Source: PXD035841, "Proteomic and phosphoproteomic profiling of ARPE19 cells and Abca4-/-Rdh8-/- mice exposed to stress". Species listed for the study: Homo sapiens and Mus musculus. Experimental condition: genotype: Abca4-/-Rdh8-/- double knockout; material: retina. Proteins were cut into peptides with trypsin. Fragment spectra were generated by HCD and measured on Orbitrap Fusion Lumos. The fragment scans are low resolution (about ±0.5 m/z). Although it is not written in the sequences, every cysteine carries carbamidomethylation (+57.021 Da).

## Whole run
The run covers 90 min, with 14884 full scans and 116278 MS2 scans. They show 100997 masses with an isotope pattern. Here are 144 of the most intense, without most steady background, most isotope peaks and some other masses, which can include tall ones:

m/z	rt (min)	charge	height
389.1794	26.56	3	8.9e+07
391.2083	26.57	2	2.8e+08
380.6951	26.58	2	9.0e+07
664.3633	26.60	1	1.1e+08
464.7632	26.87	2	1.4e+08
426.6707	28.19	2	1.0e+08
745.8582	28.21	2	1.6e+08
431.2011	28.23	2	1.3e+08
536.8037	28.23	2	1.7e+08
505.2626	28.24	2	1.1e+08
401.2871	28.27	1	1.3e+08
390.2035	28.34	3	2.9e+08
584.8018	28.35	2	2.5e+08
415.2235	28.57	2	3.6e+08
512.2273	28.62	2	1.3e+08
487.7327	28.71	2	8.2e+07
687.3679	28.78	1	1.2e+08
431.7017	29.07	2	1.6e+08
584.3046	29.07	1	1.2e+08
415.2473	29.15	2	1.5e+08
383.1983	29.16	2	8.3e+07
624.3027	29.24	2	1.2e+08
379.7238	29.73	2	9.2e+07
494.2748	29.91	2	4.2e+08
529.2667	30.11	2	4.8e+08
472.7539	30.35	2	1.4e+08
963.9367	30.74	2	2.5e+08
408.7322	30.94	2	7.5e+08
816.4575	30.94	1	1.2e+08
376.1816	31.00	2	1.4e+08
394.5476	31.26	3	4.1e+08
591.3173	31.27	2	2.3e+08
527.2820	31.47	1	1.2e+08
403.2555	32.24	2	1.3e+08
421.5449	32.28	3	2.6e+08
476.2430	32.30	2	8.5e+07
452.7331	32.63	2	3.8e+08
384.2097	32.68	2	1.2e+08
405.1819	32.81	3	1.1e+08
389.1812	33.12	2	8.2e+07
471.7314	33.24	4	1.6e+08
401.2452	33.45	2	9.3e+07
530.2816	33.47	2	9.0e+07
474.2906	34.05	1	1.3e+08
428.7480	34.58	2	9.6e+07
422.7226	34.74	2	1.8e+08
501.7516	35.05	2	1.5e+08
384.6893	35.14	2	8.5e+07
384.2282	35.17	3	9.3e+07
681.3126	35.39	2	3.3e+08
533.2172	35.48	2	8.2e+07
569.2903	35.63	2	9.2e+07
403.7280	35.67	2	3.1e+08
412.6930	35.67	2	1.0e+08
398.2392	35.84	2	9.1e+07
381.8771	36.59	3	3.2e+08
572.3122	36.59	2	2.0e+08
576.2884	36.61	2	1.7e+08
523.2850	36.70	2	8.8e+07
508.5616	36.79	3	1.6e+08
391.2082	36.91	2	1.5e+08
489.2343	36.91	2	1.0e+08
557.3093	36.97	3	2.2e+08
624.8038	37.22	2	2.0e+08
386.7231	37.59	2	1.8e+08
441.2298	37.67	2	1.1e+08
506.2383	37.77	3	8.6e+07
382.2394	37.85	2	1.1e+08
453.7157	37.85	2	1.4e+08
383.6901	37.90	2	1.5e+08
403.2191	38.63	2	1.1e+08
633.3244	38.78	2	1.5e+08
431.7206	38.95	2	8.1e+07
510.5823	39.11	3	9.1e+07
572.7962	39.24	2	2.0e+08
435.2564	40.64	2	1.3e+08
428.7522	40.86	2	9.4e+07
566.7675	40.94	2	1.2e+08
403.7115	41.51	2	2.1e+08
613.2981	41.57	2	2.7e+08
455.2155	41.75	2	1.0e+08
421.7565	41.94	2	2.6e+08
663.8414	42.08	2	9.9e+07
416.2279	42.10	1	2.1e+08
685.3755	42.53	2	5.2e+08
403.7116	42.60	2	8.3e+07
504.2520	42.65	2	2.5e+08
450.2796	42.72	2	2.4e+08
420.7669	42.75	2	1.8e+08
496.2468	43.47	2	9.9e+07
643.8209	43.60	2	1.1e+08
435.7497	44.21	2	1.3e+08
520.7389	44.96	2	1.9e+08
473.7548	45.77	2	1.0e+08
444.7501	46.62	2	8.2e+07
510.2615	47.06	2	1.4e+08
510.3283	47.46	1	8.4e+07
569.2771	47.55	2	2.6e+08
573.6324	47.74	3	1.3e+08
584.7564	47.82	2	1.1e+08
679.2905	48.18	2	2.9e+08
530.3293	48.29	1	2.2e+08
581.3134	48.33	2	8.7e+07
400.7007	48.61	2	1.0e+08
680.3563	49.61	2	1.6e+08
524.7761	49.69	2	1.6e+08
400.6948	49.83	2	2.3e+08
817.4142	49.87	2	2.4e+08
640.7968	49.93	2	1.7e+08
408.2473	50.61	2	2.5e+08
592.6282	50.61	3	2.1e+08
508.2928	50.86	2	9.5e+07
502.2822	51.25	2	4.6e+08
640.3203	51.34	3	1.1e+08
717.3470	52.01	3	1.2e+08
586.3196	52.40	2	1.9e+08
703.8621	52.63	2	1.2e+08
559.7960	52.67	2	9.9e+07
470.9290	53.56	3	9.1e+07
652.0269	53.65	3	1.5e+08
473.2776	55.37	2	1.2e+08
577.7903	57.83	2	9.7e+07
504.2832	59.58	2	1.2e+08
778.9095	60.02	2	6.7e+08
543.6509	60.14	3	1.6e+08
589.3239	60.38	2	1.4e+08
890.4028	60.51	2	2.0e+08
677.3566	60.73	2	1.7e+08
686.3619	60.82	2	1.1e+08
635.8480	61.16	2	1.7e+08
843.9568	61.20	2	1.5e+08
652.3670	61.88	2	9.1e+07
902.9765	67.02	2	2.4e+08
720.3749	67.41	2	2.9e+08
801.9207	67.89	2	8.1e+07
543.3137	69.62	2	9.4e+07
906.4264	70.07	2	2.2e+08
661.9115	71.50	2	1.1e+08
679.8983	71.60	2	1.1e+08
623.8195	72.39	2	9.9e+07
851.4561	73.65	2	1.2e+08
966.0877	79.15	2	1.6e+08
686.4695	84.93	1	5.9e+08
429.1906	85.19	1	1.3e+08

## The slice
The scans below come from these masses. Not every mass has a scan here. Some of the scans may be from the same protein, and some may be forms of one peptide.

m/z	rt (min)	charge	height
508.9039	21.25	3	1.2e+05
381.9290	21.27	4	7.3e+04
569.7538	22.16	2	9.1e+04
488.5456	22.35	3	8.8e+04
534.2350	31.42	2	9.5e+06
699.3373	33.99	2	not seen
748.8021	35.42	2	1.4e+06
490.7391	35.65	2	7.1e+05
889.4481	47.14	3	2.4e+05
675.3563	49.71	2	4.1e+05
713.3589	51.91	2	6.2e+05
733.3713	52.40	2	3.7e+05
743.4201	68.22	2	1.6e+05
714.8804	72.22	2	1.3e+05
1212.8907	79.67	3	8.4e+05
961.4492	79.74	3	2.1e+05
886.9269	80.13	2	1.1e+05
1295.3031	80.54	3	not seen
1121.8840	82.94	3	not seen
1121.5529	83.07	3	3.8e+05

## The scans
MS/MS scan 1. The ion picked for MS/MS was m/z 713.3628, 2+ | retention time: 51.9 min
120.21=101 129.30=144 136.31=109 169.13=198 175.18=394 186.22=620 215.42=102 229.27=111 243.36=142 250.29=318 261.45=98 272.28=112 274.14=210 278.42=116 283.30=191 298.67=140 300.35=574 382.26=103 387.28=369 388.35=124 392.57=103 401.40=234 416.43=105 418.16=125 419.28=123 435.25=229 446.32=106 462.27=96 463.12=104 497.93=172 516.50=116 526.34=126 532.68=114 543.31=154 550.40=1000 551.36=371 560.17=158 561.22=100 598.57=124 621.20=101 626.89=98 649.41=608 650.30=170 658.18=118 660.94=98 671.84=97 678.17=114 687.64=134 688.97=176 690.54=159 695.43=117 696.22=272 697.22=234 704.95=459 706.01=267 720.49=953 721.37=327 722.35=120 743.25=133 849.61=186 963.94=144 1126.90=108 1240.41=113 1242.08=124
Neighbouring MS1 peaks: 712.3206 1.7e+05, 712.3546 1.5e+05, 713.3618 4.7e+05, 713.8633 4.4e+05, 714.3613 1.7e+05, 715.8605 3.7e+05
Likeliest peptide: ANNYNEAVYLVR
Confidence: 99%
Other contenders: n/a
Annotated peaks: 136.31 immonium Y | 169.13 b2-NH3 | 175.18 y1 | 186.22 b2 | 272.28 a3 | 274.14 y2 | 283.30 b3-NH3 | 300.35 b3 | 387.28 y3 | 388.35 y3 isotope | 435.25 a4 | 446.32 b4-NH3 | 463.12 b4 | 550.40 y4 | 551.36 y4 isotope | 560.17 b5-NH3 | 621.20 y10^2+ | 649.41 y5 | 650.30 y5 isotope | 720.49 y6 | 721.37 y6 isotope | 849.61 y7

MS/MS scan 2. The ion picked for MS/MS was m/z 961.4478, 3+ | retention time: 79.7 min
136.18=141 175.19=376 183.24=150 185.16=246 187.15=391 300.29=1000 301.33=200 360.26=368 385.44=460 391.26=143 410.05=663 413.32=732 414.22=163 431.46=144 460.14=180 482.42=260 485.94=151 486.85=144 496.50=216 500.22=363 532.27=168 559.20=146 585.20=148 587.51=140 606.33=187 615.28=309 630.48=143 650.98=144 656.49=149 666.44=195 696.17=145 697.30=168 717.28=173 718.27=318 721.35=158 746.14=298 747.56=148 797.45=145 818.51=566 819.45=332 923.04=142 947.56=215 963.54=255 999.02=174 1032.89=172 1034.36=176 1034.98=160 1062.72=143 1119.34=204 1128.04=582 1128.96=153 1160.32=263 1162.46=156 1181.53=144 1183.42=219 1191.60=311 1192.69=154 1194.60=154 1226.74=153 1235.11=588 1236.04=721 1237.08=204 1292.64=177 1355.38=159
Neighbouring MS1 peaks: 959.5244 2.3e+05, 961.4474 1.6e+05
Likeliest peptide: SALVHRYLTGTYVQEESPEDMDAGGR picked at isotope +1
Confidence: 35%
Other contenders: n/a
Annotated peaks: 136.18 immonium Y | 175.19 y1 | 360.26 y4 | 606.33 y6 | 721.35 y7 | 947.56 y9 | 1034.36 y10 | 1292.64 y12

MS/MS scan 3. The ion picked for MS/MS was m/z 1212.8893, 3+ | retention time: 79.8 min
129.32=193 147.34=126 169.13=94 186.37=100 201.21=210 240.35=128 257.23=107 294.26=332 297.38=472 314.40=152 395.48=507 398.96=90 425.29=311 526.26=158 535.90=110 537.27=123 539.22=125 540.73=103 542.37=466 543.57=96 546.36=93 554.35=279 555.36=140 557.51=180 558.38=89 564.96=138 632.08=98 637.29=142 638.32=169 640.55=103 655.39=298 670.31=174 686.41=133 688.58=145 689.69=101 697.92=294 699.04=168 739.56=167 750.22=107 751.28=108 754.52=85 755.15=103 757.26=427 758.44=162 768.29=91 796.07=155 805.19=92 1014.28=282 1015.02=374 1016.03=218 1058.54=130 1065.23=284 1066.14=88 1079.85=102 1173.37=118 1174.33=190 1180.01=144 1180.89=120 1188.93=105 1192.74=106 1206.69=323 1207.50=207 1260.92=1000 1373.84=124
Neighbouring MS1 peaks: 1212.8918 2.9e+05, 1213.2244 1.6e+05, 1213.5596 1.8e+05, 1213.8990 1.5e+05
Likeliest peptide: EALKDEYDDLSDLTPAQQETLSDWDSQFTFK picked at isotope +1
Confidence: 40%
Other contenders: EALKDEYDDLSDLTPAQQ(deam)ETLSDWDSQFTFK (confidence 25%); EALKDEYDDLSDLTPAQ(deam)QETLSDWDSQFTFK (confidence 20%)
Annotated peaks (first sequence): 147.34 y1 | 201.21 b2 | 294.26 y2 | 314.40 b3 | 395.48 y3 | 425.29 b7^2+ or b4-NH3 | 542.37 y4 | 543.57 y4 isotope | 557.51 b5 | 558.38 b5 isotope | 640.55 b11^2+ | 670.31 y5 | 686.41 b6 | 697.92 b12^2+ | 739.56 y6-H2O | 754.52 b13^2+ | 757.26 y6 | 758.44 y6 isotope | 805.19 b14^2+ | 1058.54 y8 | 1065.23 y18^2+ | 1173.37 y9 | 1188.93 b21^2+ | 1192.74 b10 | 1206.69 p-H2O^3+ | 1260.92 y10 | 1373.84 y11 or b24-H2O^2+

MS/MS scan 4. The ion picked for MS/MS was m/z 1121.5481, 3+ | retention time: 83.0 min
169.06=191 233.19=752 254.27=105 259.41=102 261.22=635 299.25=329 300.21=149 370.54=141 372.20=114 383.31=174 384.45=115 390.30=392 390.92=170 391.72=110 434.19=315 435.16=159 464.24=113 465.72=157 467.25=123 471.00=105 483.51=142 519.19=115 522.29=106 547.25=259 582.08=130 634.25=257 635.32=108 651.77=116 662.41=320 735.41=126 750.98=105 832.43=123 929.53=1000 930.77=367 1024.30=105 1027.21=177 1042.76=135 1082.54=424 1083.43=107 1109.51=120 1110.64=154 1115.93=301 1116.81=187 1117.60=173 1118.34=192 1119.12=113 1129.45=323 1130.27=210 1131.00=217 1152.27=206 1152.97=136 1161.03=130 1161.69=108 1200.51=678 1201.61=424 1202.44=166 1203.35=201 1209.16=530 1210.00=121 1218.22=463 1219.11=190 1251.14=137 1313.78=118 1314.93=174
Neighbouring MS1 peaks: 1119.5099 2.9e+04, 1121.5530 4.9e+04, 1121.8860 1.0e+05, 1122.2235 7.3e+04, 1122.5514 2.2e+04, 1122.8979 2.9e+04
Likeliest peptide: M(ox)IEEDTEEEEDKASVLGQLASLPGLDLSSLK
Confidence: 99%
Other contenders: n/a
Annotated peaks: 233.19 a2 | 261.22 b2 | 372.20 b3-H2O | 390.30 b3 | 434.19 y4 | 519.19 b4 | 547.25 y5 | 634.25 b5 | 635.32 b5 isotope | 662.41 y6 | 735.41 b6 | 832.43 y8 | 929.53 y9 | 1042.76 y10 | 1115.93 p-H2O^3+ | 1129.45 y11 | 1130.27 y11 isotope | 1152.27 b21-H2O^2+ | 1161.03 b21^2+ | 1200.51 y12 | 1201.61 y12 isotope | 1313.78 y13 | 1314.93 y25^2+

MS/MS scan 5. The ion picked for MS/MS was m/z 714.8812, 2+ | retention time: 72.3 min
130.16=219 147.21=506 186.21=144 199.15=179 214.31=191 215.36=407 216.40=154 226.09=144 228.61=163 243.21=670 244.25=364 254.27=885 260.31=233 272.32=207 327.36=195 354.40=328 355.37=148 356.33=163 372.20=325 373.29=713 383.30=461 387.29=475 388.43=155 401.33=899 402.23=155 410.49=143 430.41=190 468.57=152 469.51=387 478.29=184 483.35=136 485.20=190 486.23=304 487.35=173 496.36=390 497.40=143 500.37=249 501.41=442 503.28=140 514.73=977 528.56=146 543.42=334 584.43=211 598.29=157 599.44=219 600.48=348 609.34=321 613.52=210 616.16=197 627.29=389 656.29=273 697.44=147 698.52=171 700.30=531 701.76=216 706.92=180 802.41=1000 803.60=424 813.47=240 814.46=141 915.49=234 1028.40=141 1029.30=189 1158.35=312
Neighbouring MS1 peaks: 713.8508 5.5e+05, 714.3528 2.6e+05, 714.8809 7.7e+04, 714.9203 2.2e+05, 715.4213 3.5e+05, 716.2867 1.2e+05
Likeliest peptide: ENQMLLSLLPDR
Confidence: 99%
Other contenders: n/a
Annotated peaks: 226.09 b2-H2O | 372.20 b3 | 387.29 y3 | 388.43 y3 isotope | 483.35 y4-NH3 | 485.20 b4-H2O | 486.23 b4-NH3 | 500.37 y4 | 503.28 b4 | 598.29 b5-H2O | 599.44 b5-NH3 | 613.52 y5 | 616.16 b5 | 700.30 y6 | 813.47 y7 | 814.46 y7 isotope

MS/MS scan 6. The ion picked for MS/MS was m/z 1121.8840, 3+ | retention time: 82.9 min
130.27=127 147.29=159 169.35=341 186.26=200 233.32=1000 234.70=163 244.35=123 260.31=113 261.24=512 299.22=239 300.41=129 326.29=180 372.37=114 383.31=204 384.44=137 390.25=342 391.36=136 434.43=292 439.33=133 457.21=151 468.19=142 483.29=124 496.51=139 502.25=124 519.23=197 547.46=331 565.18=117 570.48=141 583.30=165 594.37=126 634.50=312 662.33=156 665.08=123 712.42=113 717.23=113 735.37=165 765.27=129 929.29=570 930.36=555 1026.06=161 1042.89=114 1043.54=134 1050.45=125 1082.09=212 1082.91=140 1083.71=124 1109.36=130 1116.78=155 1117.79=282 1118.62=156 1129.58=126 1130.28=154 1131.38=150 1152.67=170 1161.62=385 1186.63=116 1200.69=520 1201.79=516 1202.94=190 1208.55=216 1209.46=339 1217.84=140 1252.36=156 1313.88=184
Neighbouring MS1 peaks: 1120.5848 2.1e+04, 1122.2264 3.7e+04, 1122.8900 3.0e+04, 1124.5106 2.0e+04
Likeliest peptide: M(ox)IEEDTEEEEDKASVLGQLASLPGLDLSSLK picked at isotope +1
Confidence: 50%
Other contenders: M(ox)IEEDTEEEEDKASVLGQ(deam)LASLPGLDLSSLK (confidence 30%)
Annotated peaks (first sequence): 130.27 y1-NH3 | 147.29 y1 | 233.32 a2 | 260.31 y2 | 261.24 b2 | 390.25 b3 | 434.43 y4 | 519.23 b4 | 547.46 y5 | 634.50 b5 | 662.33 y6 | 735.37 b6 | 929.29 y9 | 1042.89 y10 | 1082.09 b19^2+ | 1117.79 b20^2+ | 1129.58 y11 | 1200.69 y12 | 1217.84 b22^2+ | 1313.88 y13

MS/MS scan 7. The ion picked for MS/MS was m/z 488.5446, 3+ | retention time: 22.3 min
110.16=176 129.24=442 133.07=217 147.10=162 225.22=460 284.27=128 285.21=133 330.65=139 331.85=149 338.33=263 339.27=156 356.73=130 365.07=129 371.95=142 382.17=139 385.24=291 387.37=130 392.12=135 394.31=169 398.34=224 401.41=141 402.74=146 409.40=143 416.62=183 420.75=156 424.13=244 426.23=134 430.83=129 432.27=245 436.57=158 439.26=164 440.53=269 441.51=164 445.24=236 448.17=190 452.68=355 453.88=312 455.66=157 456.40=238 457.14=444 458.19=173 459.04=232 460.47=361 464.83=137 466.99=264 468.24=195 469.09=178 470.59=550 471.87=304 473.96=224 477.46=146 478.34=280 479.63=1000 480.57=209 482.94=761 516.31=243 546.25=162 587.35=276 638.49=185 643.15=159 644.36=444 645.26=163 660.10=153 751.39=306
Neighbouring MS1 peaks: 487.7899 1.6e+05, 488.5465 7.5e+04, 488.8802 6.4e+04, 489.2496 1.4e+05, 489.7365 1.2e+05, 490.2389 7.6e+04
Likeliest peptide: KGACENCGAMTHK
Confidence: 99%
Other contenders: n/a
Annotated peaks: 110.16 immonium H | 129.24 b3^2+ or y1-H2O | 147.10 y1 | 284.27 y2 | 330.65 b6^2+ | 385.24 y3 | 402.74 y7^2+ | 439.26 b8^2+ | 482.94 p-H2O^3+ | 516.31 y4 | 546.25 b5 | 587.35 y5 | 644.36 y6 | 645.26 y6 isotope

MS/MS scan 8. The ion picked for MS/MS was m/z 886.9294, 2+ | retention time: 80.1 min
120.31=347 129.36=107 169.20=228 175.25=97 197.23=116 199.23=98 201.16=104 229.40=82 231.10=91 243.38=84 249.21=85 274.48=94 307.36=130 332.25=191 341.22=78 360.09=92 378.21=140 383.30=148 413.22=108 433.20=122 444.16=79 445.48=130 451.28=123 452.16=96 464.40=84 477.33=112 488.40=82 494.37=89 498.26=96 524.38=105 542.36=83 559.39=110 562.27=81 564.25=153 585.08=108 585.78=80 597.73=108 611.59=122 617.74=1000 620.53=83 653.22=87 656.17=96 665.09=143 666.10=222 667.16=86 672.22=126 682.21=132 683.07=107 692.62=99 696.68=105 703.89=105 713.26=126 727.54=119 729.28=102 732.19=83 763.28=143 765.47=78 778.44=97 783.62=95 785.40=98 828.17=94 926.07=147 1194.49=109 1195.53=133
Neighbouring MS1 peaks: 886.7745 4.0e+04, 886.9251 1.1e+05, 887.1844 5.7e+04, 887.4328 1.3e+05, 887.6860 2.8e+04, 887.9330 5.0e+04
Likeliest peptide: DSFTQSLESLTSGLCK
Confidence: 90%
Other contenders: n/a
Annotated peaks: 120.31 immonium F | 433.20 b4-H2O or y8^2+ | 451.28 b4 | 477.33 y4 | 562.27 b5-NH3 | 564.25 y5 | 597.73 y11^2+ | 666.10 b6 | 667.16 b6 isotope | 778.44 y7 | 1194.49 y11

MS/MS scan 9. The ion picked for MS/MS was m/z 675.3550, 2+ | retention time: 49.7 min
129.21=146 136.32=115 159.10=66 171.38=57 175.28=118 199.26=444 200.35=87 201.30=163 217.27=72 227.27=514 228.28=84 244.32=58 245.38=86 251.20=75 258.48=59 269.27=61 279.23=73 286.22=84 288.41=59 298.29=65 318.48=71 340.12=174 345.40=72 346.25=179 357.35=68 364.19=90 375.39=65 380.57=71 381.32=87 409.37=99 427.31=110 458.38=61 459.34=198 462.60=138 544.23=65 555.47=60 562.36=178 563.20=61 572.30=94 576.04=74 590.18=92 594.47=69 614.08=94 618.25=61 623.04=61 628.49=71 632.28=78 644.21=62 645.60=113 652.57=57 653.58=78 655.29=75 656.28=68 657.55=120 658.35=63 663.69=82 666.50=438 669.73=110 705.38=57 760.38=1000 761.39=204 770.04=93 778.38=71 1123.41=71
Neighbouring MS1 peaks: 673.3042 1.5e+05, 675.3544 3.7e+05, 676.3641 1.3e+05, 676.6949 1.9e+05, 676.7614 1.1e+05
Likeliest peptide: LLLSYPSGGSGGGGK
Confidence: 99%
Other contenders: n/a
Annotated peaks: 129.21 y1-H2O | 136.32 immonium Y | 199.26 a2 | 227.27 b2 | 340.12 b3 | 357.35 y5-H2O | 375.39 y5 | 409.37 b4-H2O | 427.31 b4 | 462.60 y11^2+ or y6 | 562.36 a5 or y13^2+ | 572.30 b5-H2O | 590.18 b5 | 666.50 p-H2O^2+ | 760.38 y10 | 761.39 y10 isotope

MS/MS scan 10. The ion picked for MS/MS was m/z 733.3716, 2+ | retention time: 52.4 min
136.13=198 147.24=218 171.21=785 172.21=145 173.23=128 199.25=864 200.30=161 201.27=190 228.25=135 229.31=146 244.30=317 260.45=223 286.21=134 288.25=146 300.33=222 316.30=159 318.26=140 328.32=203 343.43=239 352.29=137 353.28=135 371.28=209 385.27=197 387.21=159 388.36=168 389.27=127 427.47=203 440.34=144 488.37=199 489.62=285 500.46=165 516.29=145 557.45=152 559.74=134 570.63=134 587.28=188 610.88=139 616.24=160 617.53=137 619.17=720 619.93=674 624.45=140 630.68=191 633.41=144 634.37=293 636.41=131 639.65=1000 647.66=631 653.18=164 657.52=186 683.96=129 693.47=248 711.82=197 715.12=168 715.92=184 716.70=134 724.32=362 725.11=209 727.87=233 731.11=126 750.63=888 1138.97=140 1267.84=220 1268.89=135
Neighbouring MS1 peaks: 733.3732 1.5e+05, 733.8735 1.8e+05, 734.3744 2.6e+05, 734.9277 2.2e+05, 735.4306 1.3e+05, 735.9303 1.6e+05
Likeliest peptide: VVEGMAEGGFTQIK
Confidence: 99%
Other contenders: n/a
Annotated peaks: 147.24 y1 | 171.21 a2 | 199.25 b2 | 260.45 y2 | 300.33 a3 | 328.32 b3 | 385.27 b4 | 388.36 y3 | 440.34 y8^2+ | 488.37 a5 | 489.62 y4 | 516.29 b5 | 587.28 b6 | 636.41 y5 | 683.96 y13^2+ | 693.47 y6 | 724.32 p-H2O^2+ | 750.63 y7 | 1267.84 y12 | 1268.89 y12 isotope

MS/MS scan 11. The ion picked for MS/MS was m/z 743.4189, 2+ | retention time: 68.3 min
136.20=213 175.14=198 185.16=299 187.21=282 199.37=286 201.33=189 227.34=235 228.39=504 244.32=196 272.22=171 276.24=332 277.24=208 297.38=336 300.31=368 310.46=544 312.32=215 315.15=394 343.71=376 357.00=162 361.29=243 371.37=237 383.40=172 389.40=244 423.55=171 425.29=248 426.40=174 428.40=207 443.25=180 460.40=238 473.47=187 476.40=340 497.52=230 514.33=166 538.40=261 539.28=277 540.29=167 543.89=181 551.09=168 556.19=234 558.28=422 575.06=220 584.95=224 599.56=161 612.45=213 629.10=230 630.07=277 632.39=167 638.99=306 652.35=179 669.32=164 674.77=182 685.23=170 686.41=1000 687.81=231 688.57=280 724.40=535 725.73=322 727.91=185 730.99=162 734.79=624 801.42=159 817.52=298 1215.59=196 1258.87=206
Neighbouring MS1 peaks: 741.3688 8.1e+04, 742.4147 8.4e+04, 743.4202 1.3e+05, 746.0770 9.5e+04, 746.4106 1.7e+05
Likeliest peptide: INSLQLEVEALTR
Confidence: 99%
Other contenders: n/a
Annotated peaks: 175.14 y1 | 228.39 b2 | 276.24 y2 | 297.38 b3-H2O | 315.15 b3 | 371.37 y3-H2O | 389.40 y3 | 428.40 b4 | 460.40 y4 | 538.40 b5-H2O | 539.28 b5-NH3 | 556.19 b5 | 630.07 y11^2+ | 669.32 b6 | 688.57 y6 | 734.79 p-H2O^2+ | 817.52 y7 | 1258.87 y11

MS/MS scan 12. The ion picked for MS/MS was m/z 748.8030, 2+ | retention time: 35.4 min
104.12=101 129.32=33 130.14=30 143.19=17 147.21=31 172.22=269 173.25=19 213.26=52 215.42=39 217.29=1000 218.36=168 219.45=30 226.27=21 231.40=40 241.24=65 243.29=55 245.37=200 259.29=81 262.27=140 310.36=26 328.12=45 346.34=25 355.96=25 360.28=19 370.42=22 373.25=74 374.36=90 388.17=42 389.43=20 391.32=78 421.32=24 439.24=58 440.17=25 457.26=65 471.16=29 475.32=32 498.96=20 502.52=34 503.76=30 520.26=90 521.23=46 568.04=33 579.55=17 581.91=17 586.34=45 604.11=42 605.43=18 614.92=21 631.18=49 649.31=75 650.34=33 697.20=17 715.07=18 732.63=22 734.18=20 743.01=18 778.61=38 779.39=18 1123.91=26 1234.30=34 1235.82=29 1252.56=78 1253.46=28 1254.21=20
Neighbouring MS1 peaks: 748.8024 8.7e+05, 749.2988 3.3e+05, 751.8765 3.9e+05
Likeliest peptide: MIEEDTEEEEDK
Confidence: 99%
Other contenders: n/a
Annotated peaks: 129.32 y1-H2O | 147.21 y1 | 217.29 a2 | 245.37 b2 | 262.27 y2 | 346.34 a3 | 373.25 y3-H2O | 374.36 b3 | 391.32 y3 | 475.32 a4 | 520.26 y4 | 649.31 y5 | 650.34 y5 isotope | 778.61 y6 | 1252.56 y10 | 1253.46 y10 isotope

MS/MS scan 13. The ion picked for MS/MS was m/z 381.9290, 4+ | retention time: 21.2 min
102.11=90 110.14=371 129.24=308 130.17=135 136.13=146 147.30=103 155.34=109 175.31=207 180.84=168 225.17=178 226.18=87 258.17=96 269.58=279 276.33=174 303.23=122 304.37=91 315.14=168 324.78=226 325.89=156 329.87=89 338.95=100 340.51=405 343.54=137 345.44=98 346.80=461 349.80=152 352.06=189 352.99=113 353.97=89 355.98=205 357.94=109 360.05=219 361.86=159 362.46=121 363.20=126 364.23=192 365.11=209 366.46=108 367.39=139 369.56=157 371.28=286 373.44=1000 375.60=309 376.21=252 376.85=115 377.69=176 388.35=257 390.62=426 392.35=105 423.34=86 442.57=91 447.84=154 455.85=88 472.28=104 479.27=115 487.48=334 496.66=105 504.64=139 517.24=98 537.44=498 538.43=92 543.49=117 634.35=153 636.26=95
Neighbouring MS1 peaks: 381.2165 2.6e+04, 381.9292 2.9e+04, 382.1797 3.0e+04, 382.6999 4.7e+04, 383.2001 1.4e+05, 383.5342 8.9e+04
Likeliest peptide: HSYENDGGQPHKR
Confidence: 99%
Other contenders: n/a
Annotated peaks: 110.14 immonium H | 136.13 immonium Y | 175.31 y1 | 225.17 b2 | 303.23 y2 | 361.86 y6^2+ | 388.35 b3 | 390.62 y7^2+ | 447.84 y8^2+ | 517.24 b4 | 537.44 y4 | 538.43 y4 isotope | 543.49 b10^2+

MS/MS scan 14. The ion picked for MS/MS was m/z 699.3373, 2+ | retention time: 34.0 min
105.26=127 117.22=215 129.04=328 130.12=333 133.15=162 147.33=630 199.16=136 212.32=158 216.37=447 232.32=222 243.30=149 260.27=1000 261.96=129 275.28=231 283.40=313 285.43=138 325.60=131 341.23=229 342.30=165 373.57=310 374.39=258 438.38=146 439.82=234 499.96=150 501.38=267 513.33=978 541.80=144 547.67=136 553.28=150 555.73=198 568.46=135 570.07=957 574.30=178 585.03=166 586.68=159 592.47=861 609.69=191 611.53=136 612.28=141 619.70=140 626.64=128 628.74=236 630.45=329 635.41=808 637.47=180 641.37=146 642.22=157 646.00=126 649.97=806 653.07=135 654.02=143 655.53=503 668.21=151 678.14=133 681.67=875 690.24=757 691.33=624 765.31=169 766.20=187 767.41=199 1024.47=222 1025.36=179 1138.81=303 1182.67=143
Likeliest peptide: VCNPCHEQLIK
Confidence: 99%
Other contenders: n/a
Annotated peaks: 147.33 y1 | 232.32 a2 | 243.30 y2-NH3 or b2-NH3 | 260.27 y2 or b2 | 373.57 y3 | 501.38 y4 | 570.07 y9^2+ or b9^2+ | 626.64 b10^2+ | 630.45 y5 | 649.97 y10^2+ | 690.24 p-H2O^2+ | 767.41 y6 | 1024.47 y8 | 1025.36 y8 isotope | 1138.81 y9

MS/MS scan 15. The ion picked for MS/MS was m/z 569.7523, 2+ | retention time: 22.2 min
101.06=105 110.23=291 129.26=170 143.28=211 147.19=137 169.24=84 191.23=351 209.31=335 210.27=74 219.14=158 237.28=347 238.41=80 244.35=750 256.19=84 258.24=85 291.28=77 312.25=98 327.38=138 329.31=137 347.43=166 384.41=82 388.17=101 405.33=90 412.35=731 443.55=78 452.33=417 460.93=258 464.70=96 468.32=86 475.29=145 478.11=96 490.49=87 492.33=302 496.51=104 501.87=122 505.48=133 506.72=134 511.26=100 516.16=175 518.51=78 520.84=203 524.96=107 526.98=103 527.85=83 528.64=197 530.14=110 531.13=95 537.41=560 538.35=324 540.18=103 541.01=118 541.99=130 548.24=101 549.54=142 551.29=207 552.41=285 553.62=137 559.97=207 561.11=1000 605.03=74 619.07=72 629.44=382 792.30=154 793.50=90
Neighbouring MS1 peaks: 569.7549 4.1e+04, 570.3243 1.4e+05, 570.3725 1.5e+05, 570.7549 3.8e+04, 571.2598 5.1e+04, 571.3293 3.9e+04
Likeliest peptide: SMQYHSNSGK
Confidence: 99%
Other contenders: n/a
Annotated peaks: 110.23 immonium H | 129.26 y1-H2O | 147.19 y1 | 191.23 a2 | 219.14 b2 | 291.28 y3 | 329.31 b3-H2O | 405.33 y4 | 460.93 y8^2+ | 475.29 y5-NH3 | 492.33 y5 | 561.11 p-H2O^2+ | 629.44 y6 | 792.30 y7 | 793.50 y7 isotope

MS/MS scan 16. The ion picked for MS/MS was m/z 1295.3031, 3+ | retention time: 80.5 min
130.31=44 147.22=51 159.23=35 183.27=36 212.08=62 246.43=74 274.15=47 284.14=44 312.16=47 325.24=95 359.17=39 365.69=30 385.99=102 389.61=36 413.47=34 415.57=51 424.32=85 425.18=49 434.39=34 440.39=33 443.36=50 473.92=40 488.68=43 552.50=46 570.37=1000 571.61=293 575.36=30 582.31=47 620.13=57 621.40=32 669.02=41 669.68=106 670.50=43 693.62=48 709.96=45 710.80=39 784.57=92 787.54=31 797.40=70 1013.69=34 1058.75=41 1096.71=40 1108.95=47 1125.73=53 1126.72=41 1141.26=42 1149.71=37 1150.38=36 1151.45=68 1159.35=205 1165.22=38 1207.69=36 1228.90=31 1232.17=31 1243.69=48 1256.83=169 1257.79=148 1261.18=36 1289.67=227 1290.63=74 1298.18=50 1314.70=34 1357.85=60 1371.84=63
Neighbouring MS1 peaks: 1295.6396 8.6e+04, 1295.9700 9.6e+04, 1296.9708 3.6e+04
Likeliest peptide: QTRPVQSWLCDPDAMEQGDTPLTMLQSQVPNIVK picked at isotope +1
Confidence: 80%
Other contenders: n/a
Annotated peaks: 147.22 y1 | 159.23 immonium W | 246.43 y2 | 552.50 y5-H2O | 570.37 y5 | 582.31 b5 | 669.68 y6 | 670.50 y6 isotope | 784.57 y14^2+ | 1096.71 b9 | 1125.73 y10 | 1126.72 y10 isotope | 1357.85 y12 | 1371.84 b11

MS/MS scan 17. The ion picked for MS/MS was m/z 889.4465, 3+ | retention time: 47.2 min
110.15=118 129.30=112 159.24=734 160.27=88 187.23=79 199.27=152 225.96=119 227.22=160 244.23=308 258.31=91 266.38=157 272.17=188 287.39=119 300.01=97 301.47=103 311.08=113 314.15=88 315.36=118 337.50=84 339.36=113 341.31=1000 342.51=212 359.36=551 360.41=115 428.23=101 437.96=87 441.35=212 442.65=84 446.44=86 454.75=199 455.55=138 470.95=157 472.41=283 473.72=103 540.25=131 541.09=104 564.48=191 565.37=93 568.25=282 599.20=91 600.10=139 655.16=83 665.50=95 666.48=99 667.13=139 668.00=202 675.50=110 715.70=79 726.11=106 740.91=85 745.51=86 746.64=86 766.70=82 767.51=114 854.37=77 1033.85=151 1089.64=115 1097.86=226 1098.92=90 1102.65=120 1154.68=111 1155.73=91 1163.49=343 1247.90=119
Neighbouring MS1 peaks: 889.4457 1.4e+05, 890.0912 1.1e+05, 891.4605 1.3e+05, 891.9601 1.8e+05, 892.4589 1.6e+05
Likeliest peptide: TAWLQGGLAHKPAPEEAPPDEEPPK picked at isotope +1
Confidence: 60%
Other contenders: TAWLQ(deam)GGLAHKPAPEEAPPDEEPPK (confidence 15%)
Annotated peaks (first sequence): 110.15 immonium H | 159.24 immonium W | 227.22 y2-NH3 | 244.23 y2 | 341.31 y3 | 359.36 b3 | 360.41 b3 isotope | 454.75 y8^2+ | 472.41 b4 | 599.20 y5 | 666.48 b13^2+ | 668.00 y12^2+ | 1033.85 y20^2+ | 1097.86 y21^2+ | 1163.49 b22^2+ or b11

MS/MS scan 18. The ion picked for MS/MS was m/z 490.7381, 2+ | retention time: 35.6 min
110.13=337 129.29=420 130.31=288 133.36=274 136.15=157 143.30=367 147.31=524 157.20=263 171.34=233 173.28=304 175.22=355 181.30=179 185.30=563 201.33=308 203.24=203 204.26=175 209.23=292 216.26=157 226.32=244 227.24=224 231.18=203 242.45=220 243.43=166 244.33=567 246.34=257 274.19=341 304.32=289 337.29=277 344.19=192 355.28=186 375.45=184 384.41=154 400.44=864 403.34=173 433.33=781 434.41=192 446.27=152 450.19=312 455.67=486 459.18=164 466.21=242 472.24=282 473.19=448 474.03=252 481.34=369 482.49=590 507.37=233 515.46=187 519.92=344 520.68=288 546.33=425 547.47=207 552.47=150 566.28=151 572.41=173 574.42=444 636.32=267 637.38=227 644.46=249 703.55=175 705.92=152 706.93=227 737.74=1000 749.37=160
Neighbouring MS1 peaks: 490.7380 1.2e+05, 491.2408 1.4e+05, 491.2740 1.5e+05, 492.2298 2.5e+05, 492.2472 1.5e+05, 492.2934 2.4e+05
Likeliest peptide: ENETNFVK
Confidence: 75%
Other contenders: n/a
Annotated peaks: 129.29 y1-H2O | 147.31 y1 | 216.26 a2 | 226.32 b2-H2O | 244.33 b2 | 246.34 y2 | 355.28 b3-H2O | 375.45 y3-H2O | 507.37 y4 | 737.74 y6

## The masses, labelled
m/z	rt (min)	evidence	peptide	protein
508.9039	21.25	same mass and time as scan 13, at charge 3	HSYENDGGQPHKR	Ncbp1
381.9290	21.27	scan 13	HSYENDGGQPHKR	Ncbp1
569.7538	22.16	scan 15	SMQYHSNSGK	Dtd2
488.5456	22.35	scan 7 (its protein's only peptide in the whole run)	KGACENCGAMTHK	Slu7 (rests on one peptide)
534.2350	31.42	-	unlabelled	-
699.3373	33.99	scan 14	VCNPCHEQLIK	Rufy3 (or a close relative)
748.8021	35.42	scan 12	MIEEDTEEEEDK	Cplx3
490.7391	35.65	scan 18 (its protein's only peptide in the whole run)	ENETNFVK (uncertain)	Spdya, if the peptide is right (rests on one peptide)
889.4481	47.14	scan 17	TAWLQGGLAHKPAPEEAPPDEEPPK picked at isotope +1 (uncertain)	Rom1, if the peptide is right
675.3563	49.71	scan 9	LLLSYPSGGSGGGGK	Rufy3 (or a close relative)
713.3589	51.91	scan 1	ANNYNEAVYLVR	Ncbp1
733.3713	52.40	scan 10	VVEGMAEGGFTQIK	Egflam
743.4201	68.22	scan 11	INSLQLEVEALTR	Rufy3 (or a close relative)
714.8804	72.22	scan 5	ENQMLLSLLPDR	Mapda
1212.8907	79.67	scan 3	EALKDEYDDLSDLTPAQQETLSDWDSQFTFK picked at isotope +1 (modification uncertain)	Pgrmc1
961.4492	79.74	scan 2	SALVHRYLTGTYVQEESPEDMDAGGR picked at isotope +1 (only a guess)	-
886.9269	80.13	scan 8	DSFTQSLESLTSGLCK	Kdm3b
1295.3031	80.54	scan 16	QTRPVQSWLCDPDAMEQGDTPLTMLQSQVPNIVK picked at isotope +1 (uncertain)	Cand1, if the peptide is right
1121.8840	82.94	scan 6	M(ox)IEEDTEEEEDKASVLGQLASLPGLDLSSLK picked at isotope +1 (uncertain)	Cplx3, if the peptide is right
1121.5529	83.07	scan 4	M(ox)IEEDTEEEEDKASVLGQLASLPGLDLSSLK	Cplx3

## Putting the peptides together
- Scans 1 and 13: 2 peptides of Nuclear cap-binding protein subunit 1 (Ncbp1, Q3UYV9). These scans cover residues 6-18 and 118-129 of its 790 residues.
- Scans 4 and 12: 2 peptides of Complexin-3 (Cplx3, Q8R1B5). These scans cover residues 108-138 of its 158 residues. Scan 6 may belong here too.
- Scans 9, 11 and 14: 3 peptides of Isoform 2 of Protein RUFY3 (Rufy3, Q9D394-2). These scans cover residues 94-108, 522-534 and 652-662 of its 665 residues. Each could also come from a close relative.